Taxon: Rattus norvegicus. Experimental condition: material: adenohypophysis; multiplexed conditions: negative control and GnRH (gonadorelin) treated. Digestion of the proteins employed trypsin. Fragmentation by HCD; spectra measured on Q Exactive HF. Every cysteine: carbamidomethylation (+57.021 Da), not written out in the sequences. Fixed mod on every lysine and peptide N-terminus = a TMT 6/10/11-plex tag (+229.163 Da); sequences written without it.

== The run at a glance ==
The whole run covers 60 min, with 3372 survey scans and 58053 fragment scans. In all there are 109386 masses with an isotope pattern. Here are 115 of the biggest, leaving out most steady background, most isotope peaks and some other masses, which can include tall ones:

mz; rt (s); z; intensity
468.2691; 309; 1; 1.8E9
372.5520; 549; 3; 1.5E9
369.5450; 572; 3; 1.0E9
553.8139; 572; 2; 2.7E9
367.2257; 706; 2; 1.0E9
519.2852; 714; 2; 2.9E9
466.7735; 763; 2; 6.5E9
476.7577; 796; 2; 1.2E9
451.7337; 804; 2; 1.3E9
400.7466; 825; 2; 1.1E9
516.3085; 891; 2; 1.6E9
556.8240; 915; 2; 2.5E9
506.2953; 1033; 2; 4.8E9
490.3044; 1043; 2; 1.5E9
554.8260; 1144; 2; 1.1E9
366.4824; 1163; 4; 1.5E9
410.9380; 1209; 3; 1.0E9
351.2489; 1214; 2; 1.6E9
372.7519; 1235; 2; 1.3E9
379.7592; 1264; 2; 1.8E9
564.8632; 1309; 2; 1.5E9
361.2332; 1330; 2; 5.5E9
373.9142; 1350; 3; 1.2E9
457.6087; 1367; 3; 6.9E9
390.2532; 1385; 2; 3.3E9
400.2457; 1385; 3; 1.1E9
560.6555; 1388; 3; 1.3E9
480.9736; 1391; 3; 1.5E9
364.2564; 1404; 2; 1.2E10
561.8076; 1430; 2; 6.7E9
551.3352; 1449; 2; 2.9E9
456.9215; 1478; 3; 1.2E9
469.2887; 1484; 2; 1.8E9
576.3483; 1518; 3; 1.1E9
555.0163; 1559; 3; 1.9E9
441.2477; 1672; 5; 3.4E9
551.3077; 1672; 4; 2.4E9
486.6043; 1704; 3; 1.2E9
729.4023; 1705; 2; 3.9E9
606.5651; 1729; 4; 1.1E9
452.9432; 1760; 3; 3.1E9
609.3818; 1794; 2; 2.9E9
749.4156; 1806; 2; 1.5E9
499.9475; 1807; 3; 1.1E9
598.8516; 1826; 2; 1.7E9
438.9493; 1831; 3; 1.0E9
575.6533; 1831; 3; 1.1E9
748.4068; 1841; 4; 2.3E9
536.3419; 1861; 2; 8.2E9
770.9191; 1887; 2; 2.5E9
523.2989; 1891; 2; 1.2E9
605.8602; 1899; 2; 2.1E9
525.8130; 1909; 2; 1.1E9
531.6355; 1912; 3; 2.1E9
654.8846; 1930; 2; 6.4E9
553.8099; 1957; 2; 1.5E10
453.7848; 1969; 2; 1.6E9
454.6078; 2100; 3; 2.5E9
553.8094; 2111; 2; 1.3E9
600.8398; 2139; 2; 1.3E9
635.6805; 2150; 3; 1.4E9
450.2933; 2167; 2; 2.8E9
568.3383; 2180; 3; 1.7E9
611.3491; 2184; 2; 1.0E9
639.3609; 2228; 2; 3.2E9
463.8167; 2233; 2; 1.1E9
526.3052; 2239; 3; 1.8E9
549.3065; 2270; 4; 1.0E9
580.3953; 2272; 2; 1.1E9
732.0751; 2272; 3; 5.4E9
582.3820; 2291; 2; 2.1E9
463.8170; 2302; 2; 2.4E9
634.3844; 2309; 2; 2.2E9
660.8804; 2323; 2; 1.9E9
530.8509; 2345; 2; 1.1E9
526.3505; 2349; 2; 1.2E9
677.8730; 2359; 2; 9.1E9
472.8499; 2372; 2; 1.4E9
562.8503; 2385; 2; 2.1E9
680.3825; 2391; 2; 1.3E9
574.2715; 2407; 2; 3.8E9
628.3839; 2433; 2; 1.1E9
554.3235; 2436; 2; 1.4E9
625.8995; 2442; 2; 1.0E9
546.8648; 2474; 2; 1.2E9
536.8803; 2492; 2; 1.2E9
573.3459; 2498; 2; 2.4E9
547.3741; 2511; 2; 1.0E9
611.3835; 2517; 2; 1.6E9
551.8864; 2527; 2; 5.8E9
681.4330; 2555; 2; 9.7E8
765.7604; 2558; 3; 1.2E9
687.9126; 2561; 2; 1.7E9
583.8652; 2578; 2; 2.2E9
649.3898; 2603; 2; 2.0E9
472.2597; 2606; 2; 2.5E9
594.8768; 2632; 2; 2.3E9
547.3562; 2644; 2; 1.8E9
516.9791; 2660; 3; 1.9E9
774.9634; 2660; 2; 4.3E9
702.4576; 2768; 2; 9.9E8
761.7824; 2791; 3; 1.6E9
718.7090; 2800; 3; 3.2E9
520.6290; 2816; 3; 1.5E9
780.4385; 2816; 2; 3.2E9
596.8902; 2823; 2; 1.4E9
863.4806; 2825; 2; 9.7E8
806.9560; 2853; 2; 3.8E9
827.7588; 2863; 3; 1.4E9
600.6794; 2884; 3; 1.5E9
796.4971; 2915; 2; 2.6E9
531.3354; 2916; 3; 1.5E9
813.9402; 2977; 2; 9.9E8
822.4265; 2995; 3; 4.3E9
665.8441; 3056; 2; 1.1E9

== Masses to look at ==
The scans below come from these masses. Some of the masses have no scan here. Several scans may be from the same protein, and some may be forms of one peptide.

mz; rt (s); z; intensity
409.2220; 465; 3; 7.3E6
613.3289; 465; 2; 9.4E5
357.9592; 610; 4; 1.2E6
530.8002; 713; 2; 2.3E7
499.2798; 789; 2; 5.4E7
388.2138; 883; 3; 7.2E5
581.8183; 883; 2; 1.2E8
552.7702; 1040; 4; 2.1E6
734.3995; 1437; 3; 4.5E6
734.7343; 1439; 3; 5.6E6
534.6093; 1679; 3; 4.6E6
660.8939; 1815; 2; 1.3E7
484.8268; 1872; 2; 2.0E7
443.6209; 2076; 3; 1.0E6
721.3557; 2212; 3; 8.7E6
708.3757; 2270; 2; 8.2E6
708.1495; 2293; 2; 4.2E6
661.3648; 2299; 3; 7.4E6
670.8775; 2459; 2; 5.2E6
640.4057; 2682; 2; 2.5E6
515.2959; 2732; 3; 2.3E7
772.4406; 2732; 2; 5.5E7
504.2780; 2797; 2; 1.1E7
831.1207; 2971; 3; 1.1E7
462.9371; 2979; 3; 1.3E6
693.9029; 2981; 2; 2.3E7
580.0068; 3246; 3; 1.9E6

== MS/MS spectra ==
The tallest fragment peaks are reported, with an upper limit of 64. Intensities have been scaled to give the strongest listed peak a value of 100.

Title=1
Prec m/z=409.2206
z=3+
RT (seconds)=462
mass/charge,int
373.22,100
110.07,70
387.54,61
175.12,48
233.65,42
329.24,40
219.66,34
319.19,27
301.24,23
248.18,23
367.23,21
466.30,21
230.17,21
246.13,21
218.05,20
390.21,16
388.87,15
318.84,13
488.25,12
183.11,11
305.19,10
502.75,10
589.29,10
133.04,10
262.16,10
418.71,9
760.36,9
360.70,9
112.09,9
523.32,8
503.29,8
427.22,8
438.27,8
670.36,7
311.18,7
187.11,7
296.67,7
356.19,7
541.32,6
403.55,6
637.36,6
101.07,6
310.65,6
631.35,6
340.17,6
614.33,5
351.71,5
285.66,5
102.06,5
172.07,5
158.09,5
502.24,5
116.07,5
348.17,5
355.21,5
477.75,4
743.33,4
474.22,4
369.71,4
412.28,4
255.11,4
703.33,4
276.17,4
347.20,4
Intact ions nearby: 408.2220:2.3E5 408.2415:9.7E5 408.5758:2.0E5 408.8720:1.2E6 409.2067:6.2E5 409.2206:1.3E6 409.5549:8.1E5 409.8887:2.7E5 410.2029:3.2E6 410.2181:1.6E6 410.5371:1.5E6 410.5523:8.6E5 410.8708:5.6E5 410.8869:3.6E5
Peptide candidates: {"VHGNTDPTR": "99%"}
Peak assignments: 373.22 [y3+]; 110.07 [imm(H)]; 175.12 [y1+]; 233.65 [b2++]; 329.24 [b1+]; 319.19 [b4++]; 301.24 [a1+]; 466.30 [b2+]; 230.17 [intact tag]; 488.25 [y4+]; 589.29 [y5+]; 262.16 [b3++]; 418.71 [b6-NH3++]; 760.36 [y7+]; 360.70 [b5-H2O++]; 112.09 [imm(R-NH3)]; 523.32 [b3+]; 427.22 [b6++]; 187.11 [y3++]; 356.19 [y3-NH3+]; 403.55 [precursor-NH3+++]; 637.36 [b4+]; 172.07 [int. GN]; 158.09 [y1-NH3+]; 355.21 [y3-H2O+]; 743.33 [y7-NH3+]; 369.71 [b5++]; 703.33 [y6+]; 276.17 [y2+]

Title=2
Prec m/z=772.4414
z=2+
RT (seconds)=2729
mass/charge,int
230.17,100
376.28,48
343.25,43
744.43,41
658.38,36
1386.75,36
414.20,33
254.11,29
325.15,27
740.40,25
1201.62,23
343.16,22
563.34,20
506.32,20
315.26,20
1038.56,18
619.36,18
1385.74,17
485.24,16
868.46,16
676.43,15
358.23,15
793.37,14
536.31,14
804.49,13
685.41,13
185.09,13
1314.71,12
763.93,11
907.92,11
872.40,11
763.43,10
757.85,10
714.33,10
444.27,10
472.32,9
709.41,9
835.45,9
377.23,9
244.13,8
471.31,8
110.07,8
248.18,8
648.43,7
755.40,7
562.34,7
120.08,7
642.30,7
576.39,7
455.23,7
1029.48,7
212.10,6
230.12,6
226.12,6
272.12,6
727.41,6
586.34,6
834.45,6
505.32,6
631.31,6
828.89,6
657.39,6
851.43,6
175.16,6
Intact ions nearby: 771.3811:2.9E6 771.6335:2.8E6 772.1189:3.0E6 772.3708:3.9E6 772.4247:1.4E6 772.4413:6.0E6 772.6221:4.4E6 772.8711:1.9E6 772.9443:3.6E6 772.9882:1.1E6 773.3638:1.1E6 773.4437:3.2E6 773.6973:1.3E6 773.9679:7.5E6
Peptide candidates: {"LYGIQGFCK": "99%"}
Peak assignments: 230.17 [intact tag]; 376.28 [y1+]; 343.25 [b1+]; 740.40 [y4+]; 1201.62 [y8+]; 563.34 [b3+]; 506.32 [b2+]; 315.26 [a1+]; 1038.56 [y7+]; 868.46 [y5+]; 676.43 [b4+]; 536.31 [y2+]; 804.49 [b5+]; 763.93 [precursor-NH3++]; 648.43 [a4+]; 120.08 [imm(F)]; 851.43 [y5-NH3+]

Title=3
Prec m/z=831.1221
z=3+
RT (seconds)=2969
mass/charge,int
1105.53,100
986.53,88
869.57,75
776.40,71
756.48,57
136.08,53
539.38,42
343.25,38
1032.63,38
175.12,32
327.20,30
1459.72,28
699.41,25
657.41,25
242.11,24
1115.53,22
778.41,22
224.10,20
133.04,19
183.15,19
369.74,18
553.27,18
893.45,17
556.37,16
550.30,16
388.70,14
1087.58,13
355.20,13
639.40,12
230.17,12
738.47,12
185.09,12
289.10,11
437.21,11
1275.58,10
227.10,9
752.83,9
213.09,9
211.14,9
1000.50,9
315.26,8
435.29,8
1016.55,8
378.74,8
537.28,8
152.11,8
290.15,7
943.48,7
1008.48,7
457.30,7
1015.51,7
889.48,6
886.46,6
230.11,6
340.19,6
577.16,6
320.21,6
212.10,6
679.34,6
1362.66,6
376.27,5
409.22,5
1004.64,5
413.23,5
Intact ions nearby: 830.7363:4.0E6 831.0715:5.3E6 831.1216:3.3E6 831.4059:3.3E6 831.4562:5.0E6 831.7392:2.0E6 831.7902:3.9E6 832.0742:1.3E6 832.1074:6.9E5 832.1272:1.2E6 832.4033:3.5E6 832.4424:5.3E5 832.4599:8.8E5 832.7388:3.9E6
Peptide candidates: {"NLVTVLYPSGIPDDQLQAYR": "95%"}
Peak assignments: 1105.53 [y9+]; 869.57 [b6+]; 756.48 [b5+]; 136.08 [imm(Y)]; 1032.63 [b7+]; 175.12 [y1+]; 1459.72 [y13+]; 657.41 [b4+]; 242.11 [int. PSG]; 778.41 [y6+]; 224.10 [int. PSG-H2O]; 183.15 [int. IP-CO]; 553.27 [y9++]; 893.45 [y7+]; 556.37 [b3+]; 355.20 [int. PSGI]; 639.40 [b4-H2O+]; 230.17 [intact tag]; 738.47 [b5-H2O+]; 185.09 [int. PS]; 213.09 [int. PD]; 211.14 [int. IP]; 537.28 [y4+]; 1008.48 [y8+]; 457.30 [b2+]; 1362.66 [y12+]; 409.22 [y3+]; 1004.64 [a7+]

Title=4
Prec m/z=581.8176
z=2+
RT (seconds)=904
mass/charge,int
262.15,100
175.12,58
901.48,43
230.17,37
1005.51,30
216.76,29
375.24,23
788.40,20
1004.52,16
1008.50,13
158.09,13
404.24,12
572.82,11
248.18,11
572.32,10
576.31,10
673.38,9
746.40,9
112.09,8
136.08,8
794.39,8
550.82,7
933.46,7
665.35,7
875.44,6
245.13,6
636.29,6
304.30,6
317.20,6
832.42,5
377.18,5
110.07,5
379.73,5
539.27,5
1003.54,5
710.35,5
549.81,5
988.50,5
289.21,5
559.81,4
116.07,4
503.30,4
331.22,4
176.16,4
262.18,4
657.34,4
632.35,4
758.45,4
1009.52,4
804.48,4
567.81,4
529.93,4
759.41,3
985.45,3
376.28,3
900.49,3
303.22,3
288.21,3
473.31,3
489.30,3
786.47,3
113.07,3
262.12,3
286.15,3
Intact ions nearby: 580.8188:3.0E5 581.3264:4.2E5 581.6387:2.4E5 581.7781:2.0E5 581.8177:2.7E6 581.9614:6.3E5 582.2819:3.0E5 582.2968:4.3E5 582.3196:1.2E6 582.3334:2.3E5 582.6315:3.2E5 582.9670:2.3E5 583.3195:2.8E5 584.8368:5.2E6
Peptide candidates: {"TASSPDSLR": "99%"}
Peak assignments: 175.12 [y1+]; 230.17 [intact tag]; 375.24 [y3+]; 788.40 [b6+]; 158.09 [y1-NH3+]; 572.82 [precursor-H2O++]; 576.31 [b4+]; 673.38 [b5+]; 112.09 [imm(R-NH3)]; 875.44 [b7+]; 832.42 [y8+]; 988.50 [b8+]; 331.22 [b1+]; 303.22 [a1+]; 288.21 [y2+]; 489.30 [b3+]

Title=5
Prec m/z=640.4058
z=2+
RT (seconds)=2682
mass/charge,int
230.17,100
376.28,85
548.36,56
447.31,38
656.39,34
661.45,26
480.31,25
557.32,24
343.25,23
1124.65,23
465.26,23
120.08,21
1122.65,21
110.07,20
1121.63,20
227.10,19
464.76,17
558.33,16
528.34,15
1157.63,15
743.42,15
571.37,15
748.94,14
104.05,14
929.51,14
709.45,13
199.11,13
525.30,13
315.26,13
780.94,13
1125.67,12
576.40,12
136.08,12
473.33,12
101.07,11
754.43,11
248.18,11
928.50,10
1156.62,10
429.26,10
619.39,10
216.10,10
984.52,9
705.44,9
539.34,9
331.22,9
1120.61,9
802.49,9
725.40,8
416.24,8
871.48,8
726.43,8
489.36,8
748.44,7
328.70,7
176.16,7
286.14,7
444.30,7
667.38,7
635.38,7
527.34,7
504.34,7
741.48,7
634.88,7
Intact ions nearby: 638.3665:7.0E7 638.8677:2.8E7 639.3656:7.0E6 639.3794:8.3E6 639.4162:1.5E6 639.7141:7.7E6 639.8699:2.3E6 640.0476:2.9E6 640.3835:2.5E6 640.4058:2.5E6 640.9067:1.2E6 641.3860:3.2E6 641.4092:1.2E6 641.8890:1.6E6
Peptide candidates: {"LLDAVYK": "50%", "ILDAVYK": "35%", "anything else": "15%"}
Leucine and isoleucine cannot be told apart here.
Peak assignments, assuming the first: 230.17 [intact tag]; 376.28 [y1+]; 343.25 [b1+]; 571.37 [b3+]; 709.45 [y4+]; 315.26 [a1+]; 136.08 [imm(Y)]; 539.34 [y2+]; 741.48 [b5+]
Further peaks fit a co-eluting peptide: AQQVSQGLDVLTAK (3+, m/z 639.38): 429.26 [b2+]; 447.31 [y2+]; 548.36 [y3+]; 656.39 [b4+]; 661.45 [y4+]; 743.42 [b5+]; 871.48 [b6+]; 928.50 [b7+]; 1156.62 [b9+]

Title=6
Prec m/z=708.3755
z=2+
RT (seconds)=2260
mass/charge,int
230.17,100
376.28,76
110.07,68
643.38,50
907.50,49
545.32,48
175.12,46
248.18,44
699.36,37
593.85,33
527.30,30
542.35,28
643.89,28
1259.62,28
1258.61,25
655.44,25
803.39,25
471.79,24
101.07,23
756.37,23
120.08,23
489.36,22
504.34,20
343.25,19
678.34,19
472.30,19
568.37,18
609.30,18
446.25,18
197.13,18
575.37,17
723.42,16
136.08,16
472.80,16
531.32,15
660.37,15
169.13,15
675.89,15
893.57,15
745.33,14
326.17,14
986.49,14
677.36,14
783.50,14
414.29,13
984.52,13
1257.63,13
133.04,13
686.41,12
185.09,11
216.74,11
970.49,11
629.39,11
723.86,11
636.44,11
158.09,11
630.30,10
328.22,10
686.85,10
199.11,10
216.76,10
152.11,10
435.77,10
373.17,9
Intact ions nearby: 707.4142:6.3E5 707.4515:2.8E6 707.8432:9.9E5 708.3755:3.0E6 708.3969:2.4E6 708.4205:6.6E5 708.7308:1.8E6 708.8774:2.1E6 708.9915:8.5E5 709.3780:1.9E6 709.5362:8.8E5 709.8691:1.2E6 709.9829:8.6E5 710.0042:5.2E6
Peptide candidates: {"SEYFPTLSSR": "90%"}
Peak assignments: 230.17 [intact tag]; 175.12 [y1+]; 699.36 [precursor-H2O++]; 756.37 [b4+]; 120.08 [imm(F)]; 609.30 [b3+]; 446.25 [b2+]; 136.08 [imm(Y)]; 660.37 [y6+]; 970.49 [y8+]; 158.09 [y1-NH3+]

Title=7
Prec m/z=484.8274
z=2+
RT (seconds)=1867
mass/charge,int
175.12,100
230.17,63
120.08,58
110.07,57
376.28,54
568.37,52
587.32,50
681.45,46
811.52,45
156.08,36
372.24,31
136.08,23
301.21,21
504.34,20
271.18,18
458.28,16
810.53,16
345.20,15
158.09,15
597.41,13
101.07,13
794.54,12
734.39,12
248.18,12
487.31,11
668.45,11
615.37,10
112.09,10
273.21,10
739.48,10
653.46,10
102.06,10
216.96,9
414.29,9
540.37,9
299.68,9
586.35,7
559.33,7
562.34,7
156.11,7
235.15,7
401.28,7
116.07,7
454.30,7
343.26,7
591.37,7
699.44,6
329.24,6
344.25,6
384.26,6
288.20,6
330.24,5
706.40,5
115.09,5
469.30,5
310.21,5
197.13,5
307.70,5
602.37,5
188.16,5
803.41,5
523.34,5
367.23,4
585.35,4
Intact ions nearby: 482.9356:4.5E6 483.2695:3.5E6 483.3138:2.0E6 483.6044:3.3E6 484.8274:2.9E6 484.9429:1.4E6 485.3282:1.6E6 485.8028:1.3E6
Peptide candidates: {"AAPVLLR": "99%"}
Peak assignments: 175.12 [y1+]; 230.17 [intact tag]; 568.37 [b4+]; 681.45 [b5+]; 372.24 [b2+]; 301.21 [b1+]; 271.18 [y2-NH3+]; 158.09 [y1-NH3+]; 597.41 [y5+]; 794.54 [b6+]; 668.45 [y6+]; 112.09 [imm(R-NH3)]; 273.21 [a1+]; 653.46 [a5+]; 540.37 [a4+]; 344.25 [a2+]; 384.26 [y3-NH3+]; 288.20 [y2+]; 469.30 [b3+]; 310.21 [int. PVL]

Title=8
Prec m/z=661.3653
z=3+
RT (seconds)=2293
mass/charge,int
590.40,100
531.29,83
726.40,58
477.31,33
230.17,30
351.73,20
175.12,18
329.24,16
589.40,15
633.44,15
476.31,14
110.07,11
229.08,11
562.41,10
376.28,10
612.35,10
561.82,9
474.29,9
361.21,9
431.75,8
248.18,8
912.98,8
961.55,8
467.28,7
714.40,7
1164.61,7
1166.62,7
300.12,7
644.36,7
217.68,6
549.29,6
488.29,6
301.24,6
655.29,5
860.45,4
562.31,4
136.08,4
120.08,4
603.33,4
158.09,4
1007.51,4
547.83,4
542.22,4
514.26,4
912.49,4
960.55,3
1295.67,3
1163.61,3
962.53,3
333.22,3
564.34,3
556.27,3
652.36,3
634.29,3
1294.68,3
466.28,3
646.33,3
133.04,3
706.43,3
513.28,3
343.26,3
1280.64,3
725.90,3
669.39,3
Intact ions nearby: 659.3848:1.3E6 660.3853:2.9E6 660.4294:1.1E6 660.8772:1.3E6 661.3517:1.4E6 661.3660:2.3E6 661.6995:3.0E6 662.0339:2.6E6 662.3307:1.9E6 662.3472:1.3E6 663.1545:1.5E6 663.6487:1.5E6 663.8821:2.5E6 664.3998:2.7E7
Peptide candidates: {"KDCIFTIDPSTAR": "99%"}
Peak assignments: 531.29 [y5+]; 726.40 [b8++]; 230.17 [intact tag]; 351.73 [b2++]; 175.12 [y1+]; 612.35 [b6++]; 561.82 [b5++]; 431.75 [b3++]; 300.12 [int. DPS]; 488.29 [b4++]; 860.45 [y8+]; 120.08 [imm(F)]; 158.09 [y1-NH3+]; 1007.51 [y9+]; 514.26 [y5-NH3+]; 133.04 [imm(C(cam))]; 513.28 [y5-H2O+]; 1280.64 [y11+]

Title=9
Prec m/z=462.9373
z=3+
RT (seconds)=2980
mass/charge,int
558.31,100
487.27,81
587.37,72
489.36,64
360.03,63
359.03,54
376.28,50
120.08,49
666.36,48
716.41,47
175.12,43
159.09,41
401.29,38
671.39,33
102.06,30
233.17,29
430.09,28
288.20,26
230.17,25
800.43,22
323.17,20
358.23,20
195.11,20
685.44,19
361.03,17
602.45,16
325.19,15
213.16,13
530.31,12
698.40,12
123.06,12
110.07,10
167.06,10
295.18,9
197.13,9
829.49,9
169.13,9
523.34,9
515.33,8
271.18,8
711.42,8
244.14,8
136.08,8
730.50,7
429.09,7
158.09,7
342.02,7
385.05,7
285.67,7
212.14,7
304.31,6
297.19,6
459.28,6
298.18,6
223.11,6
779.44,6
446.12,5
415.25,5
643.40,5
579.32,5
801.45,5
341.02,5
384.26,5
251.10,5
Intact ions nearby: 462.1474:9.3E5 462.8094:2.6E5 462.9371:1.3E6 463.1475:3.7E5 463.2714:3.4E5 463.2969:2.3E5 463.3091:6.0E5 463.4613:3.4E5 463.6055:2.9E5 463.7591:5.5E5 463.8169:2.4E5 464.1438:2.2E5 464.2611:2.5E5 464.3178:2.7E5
Peptide candidates: {"QEALEWLLR": "99%"}
Peak assignments: 558.31 [b3+]; 487.27 [b2+]; 587.37 [y4+]; 716.41 [y5+]; 175.12 [y1+]; 159.09 [imm(W)]; 401.29 [y3+]; 671.39 [b4+]; 102.06 [imm(E)]; 288.20 [y2+]; 230.17 [intact tag]; 800.43 [b5+]; 358.23 [b1+]; 530.31 [a3+]; 698.40 [y5-H2O+]; 829.49 [y6+]; 271.18 [y2-NH3+]; 158.09 [y1-NH3+]; 285.67 [y4-NH3++]; 459.28 [a2+]; 415.25 [y6++]; 643.40 [a4+]; 384.26 [y3-NH3+]

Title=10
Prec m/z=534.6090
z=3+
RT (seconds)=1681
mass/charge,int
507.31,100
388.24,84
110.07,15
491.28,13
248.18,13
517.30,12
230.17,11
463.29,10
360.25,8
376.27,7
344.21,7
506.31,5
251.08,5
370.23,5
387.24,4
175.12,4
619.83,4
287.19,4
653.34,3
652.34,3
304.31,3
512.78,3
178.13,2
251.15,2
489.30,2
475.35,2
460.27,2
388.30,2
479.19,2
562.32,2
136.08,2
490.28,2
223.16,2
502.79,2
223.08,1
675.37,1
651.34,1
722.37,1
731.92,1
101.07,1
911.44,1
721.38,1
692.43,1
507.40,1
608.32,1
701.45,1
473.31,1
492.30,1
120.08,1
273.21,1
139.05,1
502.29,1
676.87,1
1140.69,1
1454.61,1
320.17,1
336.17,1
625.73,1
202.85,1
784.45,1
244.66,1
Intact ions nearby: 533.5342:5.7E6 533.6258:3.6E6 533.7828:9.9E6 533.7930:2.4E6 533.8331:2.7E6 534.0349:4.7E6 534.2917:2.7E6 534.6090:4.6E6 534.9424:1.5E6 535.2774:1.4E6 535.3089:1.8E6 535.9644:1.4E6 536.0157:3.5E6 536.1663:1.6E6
Peptide candidates: not identified

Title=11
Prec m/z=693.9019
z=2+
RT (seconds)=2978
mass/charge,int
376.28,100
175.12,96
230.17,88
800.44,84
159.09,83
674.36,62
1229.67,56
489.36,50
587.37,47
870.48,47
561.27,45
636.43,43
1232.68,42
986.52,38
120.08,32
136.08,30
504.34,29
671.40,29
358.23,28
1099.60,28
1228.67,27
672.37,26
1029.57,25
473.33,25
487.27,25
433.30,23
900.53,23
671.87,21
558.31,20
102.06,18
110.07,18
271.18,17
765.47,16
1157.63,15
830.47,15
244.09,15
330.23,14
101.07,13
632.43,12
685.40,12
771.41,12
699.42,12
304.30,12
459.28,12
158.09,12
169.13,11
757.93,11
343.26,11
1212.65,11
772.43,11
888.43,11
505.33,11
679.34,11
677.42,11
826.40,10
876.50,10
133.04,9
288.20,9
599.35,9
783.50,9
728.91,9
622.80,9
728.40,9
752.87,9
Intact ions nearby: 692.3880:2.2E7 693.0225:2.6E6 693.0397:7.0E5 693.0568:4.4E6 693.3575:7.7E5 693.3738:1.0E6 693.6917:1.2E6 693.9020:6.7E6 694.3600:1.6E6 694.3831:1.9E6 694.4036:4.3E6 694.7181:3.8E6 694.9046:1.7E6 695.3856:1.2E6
Same neutral mass as scan 9, in a different charge state and at about the same time. Shared peaks include scan 9's b1+, b2+, b3+, b4+, b5+, y1+, y2+ and y4+.
Peptide candidates: {"QEALEWLLR": "99%"}
Peak assignments: 175.12 [y1+]; 230.17 [intact tag]; 800.44 [b5+]; 159.09 [imm(W)]; 587.37 [y4+]; 986.52 [b6+]; 671.40 [b4+]; 358.23 [b1+]; 1099.60 [b7+]; 1029.57 [y8+]; 487.27 [b2+]; 900.53 [y7+]; 558.31 [b3+]; 102.06 [imm(E)]; 271.18 [y2-NH3+]; 330.23 [a1+]; 101.07 [imm(Q)]; 685.40 [precursor-NH3++]; 459.28 [a2+]; 158.09 [y1-NH3+]; 288.20 [y2+]

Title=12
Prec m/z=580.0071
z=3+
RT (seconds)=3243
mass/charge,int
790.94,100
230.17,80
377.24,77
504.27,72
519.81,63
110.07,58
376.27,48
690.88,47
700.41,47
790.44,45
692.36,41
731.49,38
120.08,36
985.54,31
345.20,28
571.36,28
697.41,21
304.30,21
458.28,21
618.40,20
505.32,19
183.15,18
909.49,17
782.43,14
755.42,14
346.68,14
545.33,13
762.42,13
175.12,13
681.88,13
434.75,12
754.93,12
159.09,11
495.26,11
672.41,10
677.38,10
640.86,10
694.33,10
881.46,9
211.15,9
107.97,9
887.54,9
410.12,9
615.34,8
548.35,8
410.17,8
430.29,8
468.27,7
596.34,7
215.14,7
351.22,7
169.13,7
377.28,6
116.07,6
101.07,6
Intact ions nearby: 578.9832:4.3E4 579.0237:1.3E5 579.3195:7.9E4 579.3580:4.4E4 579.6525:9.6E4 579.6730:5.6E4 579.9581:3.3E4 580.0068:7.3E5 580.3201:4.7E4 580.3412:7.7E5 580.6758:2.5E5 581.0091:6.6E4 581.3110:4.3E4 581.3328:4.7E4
Peptide candidates: {"DLLEVADILEK and a sodium ion in place of a proton (+21.982 Da), position not fixed by the fragments": "90%"}
Peak assignments: 230.17 [intact tag]; 519.81 [y7++]; 376.27 [y1+]; 700.41 [b4+]; 731.49 [y4+]; 345.20 [b1+]; 571.36 [b3+]; 697.41 [y10++]; 458.28 [b2+]; 618.40 [y3+]; 505.32 [y2+]; 434.75 [y5++]; 640.86 [y9++]; 430.29 [a2+]

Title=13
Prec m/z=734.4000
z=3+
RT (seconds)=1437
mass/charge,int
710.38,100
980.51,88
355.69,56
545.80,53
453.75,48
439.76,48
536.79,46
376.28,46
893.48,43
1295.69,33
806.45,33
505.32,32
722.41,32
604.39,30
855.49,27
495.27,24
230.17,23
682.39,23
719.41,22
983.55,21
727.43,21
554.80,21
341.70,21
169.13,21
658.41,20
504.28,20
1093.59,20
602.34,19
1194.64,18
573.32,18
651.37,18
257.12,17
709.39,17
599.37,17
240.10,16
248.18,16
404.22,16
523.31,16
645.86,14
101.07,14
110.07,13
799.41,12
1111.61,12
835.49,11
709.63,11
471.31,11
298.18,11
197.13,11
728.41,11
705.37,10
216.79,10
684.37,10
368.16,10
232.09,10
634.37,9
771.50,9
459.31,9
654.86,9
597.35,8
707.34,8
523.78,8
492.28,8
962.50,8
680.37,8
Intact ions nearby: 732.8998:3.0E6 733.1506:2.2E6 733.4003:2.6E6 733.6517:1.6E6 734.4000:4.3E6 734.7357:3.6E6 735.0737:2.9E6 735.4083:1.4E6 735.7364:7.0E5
Peptide candidates: {"QGTGHPVTTISSSDVEK": "95%"}
Peak assignments: 710.38 [b5+]; 980.51 [y7+]; 355.69 [b5++]; 545.80 [b9-H2O++]; 453.75 [b7++]; 376.28 [y1+]; 893.48 [y6+]; 1295.69 [y10+]; 806.45 [y5+]; 505.32 [y2+]; 604.39 [y3+]; 495.27 [b8-H2O++]; 230.17 [intact tag]; 682.39 [a5+]; 719.41 [y4+]; 554.80 [b9++]; 169.13 [int. PV-CO]; 504.28 [b8++]; 1093.59 [y8+]; 602.34 [b10-H2O++]; 1194.64 [y9+]; 573.32 [b4+]; 404.22 [b6++]; 645.86 [b11-H2O++]; 101.07 [imm(Q)]; 110.07 [imm(H)]; 799.41 [b14++]; 298.18 [int. PVT]; 197.13 [int. PV]; 654.86 [b11++]; 962.50 [y7-H2O+]

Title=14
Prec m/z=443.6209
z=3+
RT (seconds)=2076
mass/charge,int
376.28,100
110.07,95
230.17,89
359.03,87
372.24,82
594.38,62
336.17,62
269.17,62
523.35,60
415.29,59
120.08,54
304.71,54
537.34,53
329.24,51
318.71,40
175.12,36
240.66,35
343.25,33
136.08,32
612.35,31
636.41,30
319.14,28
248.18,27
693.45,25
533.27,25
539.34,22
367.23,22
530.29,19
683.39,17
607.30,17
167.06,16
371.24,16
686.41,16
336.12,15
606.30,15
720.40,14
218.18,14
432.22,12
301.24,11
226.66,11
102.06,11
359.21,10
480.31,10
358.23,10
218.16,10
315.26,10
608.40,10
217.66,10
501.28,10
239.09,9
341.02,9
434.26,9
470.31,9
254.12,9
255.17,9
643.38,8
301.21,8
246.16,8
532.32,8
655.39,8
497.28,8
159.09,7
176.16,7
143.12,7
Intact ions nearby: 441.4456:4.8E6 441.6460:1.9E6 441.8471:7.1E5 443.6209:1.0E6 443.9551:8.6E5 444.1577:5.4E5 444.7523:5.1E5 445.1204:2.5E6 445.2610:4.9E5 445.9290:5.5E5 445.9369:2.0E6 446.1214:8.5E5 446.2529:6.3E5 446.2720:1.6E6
Peptide candidates: {"IHGVVAFK": "99%"}
Peak assignments: 376.28 [y1+]; 110.07 [imm(H)]; 230.17 [intact tag]; 594.38 [y3+]; 269.17 [b3++]; 523.35 [y2+]; 120.08 [imm(F)]; 537.34 [b3+]; 318.71 [b4++]; 240.66 [b2++]; 343.25 [b1+]; 636.41 [b4+]; 693.45 [y4+]; 480.31 [b2+]; 315.26 [a1+]

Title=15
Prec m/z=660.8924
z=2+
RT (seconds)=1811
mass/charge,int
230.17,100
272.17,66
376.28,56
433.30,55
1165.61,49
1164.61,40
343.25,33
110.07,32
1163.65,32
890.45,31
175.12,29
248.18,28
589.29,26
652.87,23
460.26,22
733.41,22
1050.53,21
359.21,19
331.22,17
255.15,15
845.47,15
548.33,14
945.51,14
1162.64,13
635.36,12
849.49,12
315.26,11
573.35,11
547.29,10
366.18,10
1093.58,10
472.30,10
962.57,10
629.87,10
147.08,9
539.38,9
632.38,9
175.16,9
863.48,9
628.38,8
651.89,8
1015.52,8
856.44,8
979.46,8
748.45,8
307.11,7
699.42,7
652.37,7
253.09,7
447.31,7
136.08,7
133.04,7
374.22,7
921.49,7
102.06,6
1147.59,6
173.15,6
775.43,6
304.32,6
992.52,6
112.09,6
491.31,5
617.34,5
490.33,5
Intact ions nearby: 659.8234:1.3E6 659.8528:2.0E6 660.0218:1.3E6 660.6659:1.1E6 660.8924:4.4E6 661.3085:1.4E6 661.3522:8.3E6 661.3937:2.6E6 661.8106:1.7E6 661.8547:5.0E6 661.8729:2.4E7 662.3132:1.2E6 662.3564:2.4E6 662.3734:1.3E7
Peptide candidates: {"EITISGDK": "99%"}
Peak assignments: 230.17 [intact tag]; 376.28 [y1+]; 359.21 [b1+]; 331.22 [a1+]; 548.33 [y3+]; 945.51 [b7+]; 635.36 [y4+]; 849.49 [y6+]; 573.35 [b3+]; 472.30 [b2+]; 962.57 [y7+]; 651.89 [precursor-H2O++]; 748.45 [y5+]; 652.37 [precursor-NH3++]; 102.06 [imm(E)]; 491.31 [y2+]; 617.34 [y4-H2O+]

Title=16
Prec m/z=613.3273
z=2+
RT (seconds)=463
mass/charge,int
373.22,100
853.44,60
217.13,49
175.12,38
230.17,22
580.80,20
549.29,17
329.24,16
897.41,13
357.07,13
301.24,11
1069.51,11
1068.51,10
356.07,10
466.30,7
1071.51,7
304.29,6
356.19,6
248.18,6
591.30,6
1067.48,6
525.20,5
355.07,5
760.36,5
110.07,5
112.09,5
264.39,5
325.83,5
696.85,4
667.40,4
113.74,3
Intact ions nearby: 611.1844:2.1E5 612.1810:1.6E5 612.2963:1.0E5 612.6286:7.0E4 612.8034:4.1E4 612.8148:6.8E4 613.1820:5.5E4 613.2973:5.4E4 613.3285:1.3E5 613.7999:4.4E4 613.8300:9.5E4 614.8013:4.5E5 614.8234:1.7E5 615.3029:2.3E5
The same neutral mass as scan 1, at another charge and at about the same time. The peaks in common include scan 1's b1+, b2+, y1+, y3+ and y7+.
Peptide candidates: {"VHGNTDPTR": "90%"}
Peak assignments: 373.22 [y3+]; 853.44 [b6+]; 175.12 [y1+]; 230.17 [intact tag]; 329.24 [b1+]; 897.41 [y8+]; 301.24 [a1+]; 466.30 [b2+]; 356.19 [y3-NH3+]; 760.36 [y7+]; 110.07 [imm(H)]; 112.09 [imm(R-NH3)]

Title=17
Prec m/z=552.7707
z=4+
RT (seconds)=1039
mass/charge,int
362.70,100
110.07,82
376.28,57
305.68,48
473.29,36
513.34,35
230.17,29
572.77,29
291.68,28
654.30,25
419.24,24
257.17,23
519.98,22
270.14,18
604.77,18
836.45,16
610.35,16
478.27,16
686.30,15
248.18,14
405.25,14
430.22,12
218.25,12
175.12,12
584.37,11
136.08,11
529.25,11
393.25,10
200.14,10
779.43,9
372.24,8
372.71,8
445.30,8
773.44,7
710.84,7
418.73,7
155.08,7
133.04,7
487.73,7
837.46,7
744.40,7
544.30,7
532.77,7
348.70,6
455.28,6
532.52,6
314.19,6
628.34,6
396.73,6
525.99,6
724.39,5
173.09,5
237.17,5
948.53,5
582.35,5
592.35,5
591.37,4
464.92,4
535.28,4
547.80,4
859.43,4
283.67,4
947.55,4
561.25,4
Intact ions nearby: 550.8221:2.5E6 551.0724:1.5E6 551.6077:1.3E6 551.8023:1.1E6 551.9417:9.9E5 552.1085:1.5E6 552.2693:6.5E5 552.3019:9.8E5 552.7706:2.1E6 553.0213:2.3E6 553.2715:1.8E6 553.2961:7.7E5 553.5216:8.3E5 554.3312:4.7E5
Peptide candidates: {"AATHNLYSM[Oxidation]DDCAHK": "99%"}
Peak assignments: 362.70 [b5++]; 110.07 [imm(H)]; 376.28 [y1+]; 305.68 [b4++]; 473.29 [b3+]; 513.34 [y2+]; 230.17 [intact tag]; 572.77 [y8-CH4SO++]; 654.30 [y9-CH4SO++]; 419.24 [b6++]; 257.17 [y2++]; 604.77 [y8++]; 610.35 [b4+]; 686.30 [y9++]; 430.22 [y5++]; 584.37 [y3+]; 136.08 [imm(Y)]; 529.25 [y7-CH4SO++]; 372.24 [b2+]; 372.71 [y4++]; 445.30 [a3+]; 155.08 [int. AT-H2O]; 133.04 [imm(C(cam))]; 487.73 [y6++]; 744.40 [y4+]; 544.30 [b8++]; 455.28 [b3-H2O+]; 724.39 [b5+]; 173.09 [int. AT]; 592.35 [b4-H2O+]; 535.28 [b8-H2O++]; 859.43 [y5+]; 561.25 [y7++]

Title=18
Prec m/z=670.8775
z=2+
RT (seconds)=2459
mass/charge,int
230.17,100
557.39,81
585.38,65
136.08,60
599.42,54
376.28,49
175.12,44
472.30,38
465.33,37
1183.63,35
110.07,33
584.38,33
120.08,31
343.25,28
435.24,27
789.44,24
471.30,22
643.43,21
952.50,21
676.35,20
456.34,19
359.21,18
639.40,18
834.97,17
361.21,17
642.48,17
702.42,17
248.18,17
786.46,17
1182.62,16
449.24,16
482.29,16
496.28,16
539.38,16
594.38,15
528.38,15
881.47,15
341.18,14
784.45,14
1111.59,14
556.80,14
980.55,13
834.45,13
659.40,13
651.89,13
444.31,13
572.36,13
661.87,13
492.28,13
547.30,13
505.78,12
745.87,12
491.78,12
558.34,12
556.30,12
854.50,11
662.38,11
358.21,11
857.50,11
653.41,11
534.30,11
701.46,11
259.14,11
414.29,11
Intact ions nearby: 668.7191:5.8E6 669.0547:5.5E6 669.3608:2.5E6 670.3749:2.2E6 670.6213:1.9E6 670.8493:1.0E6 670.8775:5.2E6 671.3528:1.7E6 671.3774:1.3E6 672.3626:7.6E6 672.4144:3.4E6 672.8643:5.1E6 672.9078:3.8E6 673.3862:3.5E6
Peptide candidates: {"MVSEIYLTR": "99%"}
Peak assignments: 230.17 [intact tag]; 136.08 [imm(Y)]; 175.12 [y1+]; 789.44 [b5+]; 952.50 [b6+]; 676.35 [b4+]; 361.21 [b1+]; 881.47 [y7+]; 980.55 [y8+]; 661.87 [precursor-H2O++]; 259.14 [y2-NH3+]

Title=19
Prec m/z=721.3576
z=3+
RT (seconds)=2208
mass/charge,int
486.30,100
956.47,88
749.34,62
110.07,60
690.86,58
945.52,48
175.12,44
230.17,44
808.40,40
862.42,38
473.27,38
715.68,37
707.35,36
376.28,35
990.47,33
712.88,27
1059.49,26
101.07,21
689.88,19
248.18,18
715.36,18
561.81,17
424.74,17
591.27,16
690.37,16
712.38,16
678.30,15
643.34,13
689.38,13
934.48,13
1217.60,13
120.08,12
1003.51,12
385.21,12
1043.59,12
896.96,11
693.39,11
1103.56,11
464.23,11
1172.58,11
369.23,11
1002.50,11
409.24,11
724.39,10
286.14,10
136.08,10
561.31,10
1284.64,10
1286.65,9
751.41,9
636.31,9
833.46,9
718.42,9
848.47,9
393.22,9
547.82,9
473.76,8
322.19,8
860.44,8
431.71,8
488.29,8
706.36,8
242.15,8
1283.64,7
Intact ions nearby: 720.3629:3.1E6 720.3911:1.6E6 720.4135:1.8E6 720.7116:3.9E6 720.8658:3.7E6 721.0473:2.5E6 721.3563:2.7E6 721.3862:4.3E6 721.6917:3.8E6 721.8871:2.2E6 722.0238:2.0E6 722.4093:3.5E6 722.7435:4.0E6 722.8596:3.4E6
Peptide candidates: {"MDDSALQLNHTANEFAR": "99%"}
Peak assignments: 749.34 [b5+]; 110.07 [imm(H)]; 175.12 [y1+]; 230.17 [intact tag]; 808.40 [y7+]; 862.42 [b6+]; 715.68 [precursor-NH3+++]; 707.35 [y6+]; 990.47 [b7+]; 1059.49 [y9+]; 101.07 [imm(Q)]; 715.36 [precursor-H2O+++]; 591.27 [b3+]; 678.30 [b4+]; 1217.60 [b9+]; 120.08 [imm(F)]; 1103.56 [b8+]; 464.23 [y8-H2O++]; 1172.58 [y10+]; 636.31 [y5+]; 393.22 [y3+]

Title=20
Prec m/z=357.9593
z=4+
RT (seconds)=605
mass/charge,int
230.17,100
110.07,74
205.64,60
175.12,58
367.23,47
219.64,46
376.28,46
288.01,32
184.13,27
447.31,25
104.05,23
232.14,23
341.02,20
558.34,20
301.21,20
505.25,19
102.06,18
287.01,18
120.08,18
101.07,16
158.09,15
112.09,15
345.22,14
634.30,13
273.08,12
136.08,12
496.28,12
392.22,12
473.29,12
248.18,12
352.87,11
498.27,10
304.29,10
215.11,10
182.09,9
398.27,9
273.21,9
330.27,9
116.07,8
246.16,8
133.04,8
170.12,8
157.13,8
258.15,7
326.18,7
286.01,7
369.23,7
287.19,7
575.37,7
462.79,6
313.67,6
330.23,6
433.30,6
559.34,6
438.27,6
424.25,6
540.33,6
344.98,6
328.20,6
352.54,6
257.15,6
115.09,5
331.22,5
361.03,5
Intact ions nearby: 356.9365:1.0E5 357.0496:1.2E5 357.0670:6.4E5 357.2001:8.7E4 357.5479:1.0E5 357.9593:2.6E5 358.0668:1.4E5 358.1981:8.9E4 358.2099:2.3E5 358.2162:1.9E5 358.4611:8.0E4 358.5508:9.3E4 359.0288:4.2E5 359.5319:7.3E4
Peptide candidates: {"AHKECLGR": "99%"}
Peak assignments: 230.17 [intact tag]; 110.07 [imm(H)]; 175.12 [y1+]; 219.64 [b2++]; 232.14 [y2+]; 301.21 [b1+]; 505.25 [y4+]; 102.06 [imm(E)]; 158.09 [y1-NH3+]; 112.09 [imm(R-NH3)]; 345.22 [y3+]; 634.30 [y5+]; 496.28 [y6++]; 215.11 [y2-NH3+]; 398.27 [b3++]; 273.21 [a1+]; 133.04 [imm(C(cam))]; 462.79 [b4++]; 438.27 [b2+]; 328.20 [y3-NH3+]

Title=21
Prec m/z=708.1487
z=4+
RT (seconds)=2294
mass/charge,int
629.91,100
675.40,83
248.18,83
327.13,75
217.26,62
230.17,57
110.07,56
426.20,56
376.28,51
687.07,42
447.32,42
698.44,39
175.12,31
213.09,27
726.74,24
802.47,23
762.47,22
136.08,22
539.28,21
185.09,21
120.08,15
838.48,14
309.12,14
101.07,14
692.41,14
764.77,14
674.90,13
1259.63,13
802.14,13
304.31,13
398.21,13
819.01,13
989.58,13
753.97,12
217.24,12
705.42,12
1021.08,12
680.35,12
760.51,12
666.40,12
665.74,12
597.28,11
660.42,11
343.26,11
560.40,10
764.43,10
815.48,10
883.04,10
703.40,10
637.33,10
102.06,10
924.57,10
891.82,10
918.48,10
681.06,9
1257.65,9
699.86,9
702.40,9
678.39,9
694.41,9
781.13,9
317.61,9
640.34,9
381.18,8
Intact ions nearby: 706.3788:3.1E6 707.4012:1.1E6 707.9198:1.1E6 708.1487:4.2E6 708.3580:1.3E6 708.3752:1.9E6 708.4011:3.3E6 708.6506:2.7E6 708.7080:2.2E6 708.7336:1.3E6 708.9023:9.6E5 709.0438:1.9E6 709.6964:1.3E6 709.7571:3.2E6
Peptide candidates: unknown

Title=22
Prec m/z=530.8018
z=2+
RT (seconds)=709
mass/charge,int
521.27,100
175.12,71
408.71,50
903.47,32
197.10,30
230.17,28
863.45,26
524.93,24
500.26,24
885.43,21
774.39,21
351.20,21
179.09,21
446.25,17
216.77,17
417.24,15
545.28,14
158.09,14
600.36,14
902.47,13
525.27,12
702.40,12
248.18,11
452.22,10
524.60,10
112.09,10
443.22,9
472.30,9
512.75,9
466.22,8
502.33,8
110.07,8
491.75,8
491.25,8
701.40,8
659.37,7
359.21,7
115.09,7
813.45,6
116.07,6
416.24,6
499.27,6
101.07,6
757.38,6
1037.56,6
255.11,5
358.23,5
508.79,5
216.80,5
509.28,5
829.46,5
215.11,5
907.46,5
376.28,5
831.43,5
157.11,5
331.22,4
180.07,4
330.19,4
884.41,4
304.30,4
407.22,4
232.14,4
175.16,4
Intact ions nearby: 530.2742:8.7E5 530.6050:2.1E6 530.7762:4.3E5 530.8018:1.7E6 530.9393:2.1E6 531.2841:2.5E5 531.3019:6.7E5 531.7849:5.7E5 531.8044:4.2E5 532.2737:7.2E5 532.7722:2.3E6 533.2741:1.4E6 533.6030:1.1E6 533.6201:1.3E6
Peptide candidates: {"ELQTQGR": "75%", "ELTGAQGR": "5%", "anything else": "20%"}
The fragments do not clearly separate these candidates.
Peak assignments, assuming the first: 175.12 [y1+]; 230.17 [intact tag]; 158.09 [y1-NH3+]; 600.36 [b3+]; 702.40 [y6+]; 112.09 [imm(R-NH3)]; 472.30 [b2+]; 701.40 [b4+]; 359.21 [b1+]; 101.07 [imm(Q)]; 829.46 [b5+]; 215.11 [y2-NH3+]; 157.11 [y1-H2O+]; 331.22 [a1+]; 232.14 [y2+]

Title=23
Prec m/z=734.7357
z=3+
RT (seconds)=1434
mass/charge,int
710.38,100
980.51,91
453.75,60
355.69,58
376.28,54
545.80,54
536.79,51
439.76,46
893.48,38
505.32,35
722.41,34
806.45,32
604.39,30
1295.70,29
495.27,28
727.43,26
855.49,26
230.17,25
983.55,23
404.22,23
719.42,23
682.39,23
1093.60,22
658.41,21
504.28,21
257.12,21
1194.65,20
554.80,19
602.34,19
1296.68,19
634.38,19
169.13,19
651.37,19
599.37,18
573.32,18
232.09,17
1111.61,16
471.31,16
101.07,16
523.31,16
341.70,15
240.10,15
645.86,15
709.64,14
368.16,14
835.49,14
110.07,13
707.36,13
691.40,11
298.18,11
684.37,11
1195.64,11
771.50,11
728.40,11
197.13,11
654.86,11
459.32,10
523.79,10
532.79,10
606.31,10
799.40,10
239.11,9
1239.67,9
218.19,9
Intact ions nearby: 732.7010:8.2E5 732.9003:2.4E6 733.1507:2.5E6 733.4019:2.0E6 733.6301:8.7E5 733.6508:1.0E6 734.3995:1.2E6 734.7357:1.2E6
Peptide candidates: {"QGTGHPVTTISSSDVEK with an M+1 precursor": "98%"}
Peak assignments: 710.38 [b5+]; 980.51 [y7+]; 453.75 [b7++]; 355.69 [b5++]; 376.28 [y1+]; 545.80 [b9-H2O++]; 893.48 [y6+]; 505.32 [y2+]; 806.45 [y5+]; 604.39 [y3+]; 1295.70 [y10+]; 495.27 [b8-H2O++]; 230.17 [intact tag]; 404.22 [b6++]; 719.42 [y4+]; 682.39 [a5+]; 1093.60 [y8+]; 504.28 [b8++]; 1194.65 [y9+]; 554.80 [b9++]; 602.34 [b10-H2O++]; 169.13 [int. PV-CO]; 573.32 [b4+]; 101.07 [imm(Q)]; 645.86 [b11-H2O++]; 110.07 [imm(H)]; 298.18 [int. PVT]; 728.40 [precursor-H2O+++]; 197.13 [int. PV]; 654.86 [b11++]; 799.40 [b14++]

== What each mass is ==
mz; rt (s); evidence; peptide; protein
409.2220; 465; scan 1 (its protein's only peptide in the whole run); VHGNTDPTR; Tssc4 (rests on one peptide)
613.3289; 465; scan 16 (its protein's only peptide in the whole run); VHGNTDPTR; Tssc4 (rests on one peptide)
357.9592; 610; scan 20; AHKECLGR; Vav3
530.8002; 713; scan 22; ELQTQGR (uncertain); Xpnpep1, if the peptide is right
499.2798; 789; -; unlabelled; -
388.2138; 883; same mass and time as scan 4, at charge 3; TASSPDSLR; Plxna1
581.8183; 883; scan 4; TASSPDSLR; Plxna1
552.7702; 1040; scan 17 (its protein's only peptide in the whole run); AATHNLYSM[Oxidation]DDCAHK; Scyl1 (rests on one peptide)
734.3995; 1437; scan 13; QGTGHPVTTISSSDVEK; Parp12
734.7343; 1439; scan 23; QGTGHPVTTISSSDVEK with an M+1 precursor; Parp12
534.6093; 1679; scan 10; unlabelled; -
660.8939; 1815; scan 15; EITISGDK; Gpld1
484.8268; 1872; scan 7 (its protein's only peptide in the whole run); AAPVLLR; Vkorc1l1 (rests on one peptide)
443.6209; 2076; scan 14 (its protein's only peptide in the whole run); IHGVVAFK; Nrxn1 (rests on one peptide)
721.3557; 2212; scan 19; MDDSALQLNHTANEFAR; Snx18
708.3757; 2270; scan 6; SEYFPTLSSR; Plxna1
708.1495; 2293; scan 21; unlabelled; -
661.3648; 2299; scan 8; KDCIFTIDPSTAR; Dis3l2
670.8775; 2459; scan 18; MVSEIYLTR; Plxna1
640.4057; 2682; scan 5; LLDAVYK (I or L uncertain); Plxna1
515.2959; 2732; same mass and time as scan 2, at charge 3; LYGIQGFCK; Grpel1
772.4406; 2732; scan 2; LYGIQGFCK; Grpel1
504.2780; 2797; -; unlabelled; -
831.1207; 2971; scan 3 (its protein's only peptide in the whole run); NLVTVLYPSGIPDDQLQAYR; Ufsp2 (rests on one peptide)
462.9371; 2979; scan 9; QEALEWLLR; Xpnpep1
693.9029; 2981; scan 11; QEALEWLLR; Xpnpep1
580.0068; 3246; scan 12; DLLEVADILEK with a sodium ion in place of a proton (+21.982 Da); the site is not settled; Grpel1

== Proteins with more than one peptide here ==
- Scans 2 and 12: 2 peptides of GrpE protein homolog 1, mitochondrial (Grpel1, P97576). These scans cover residues 101-120 of its 217 residues.
- Scans 4, 5, 6 and 18: 4 peptides of Plexin-A1 (Plxna1, A0A8I6AGW9). These scans cover residues 294-303, 1634-1640, 1728-1736 and 1773-1781 of its 1995 residues.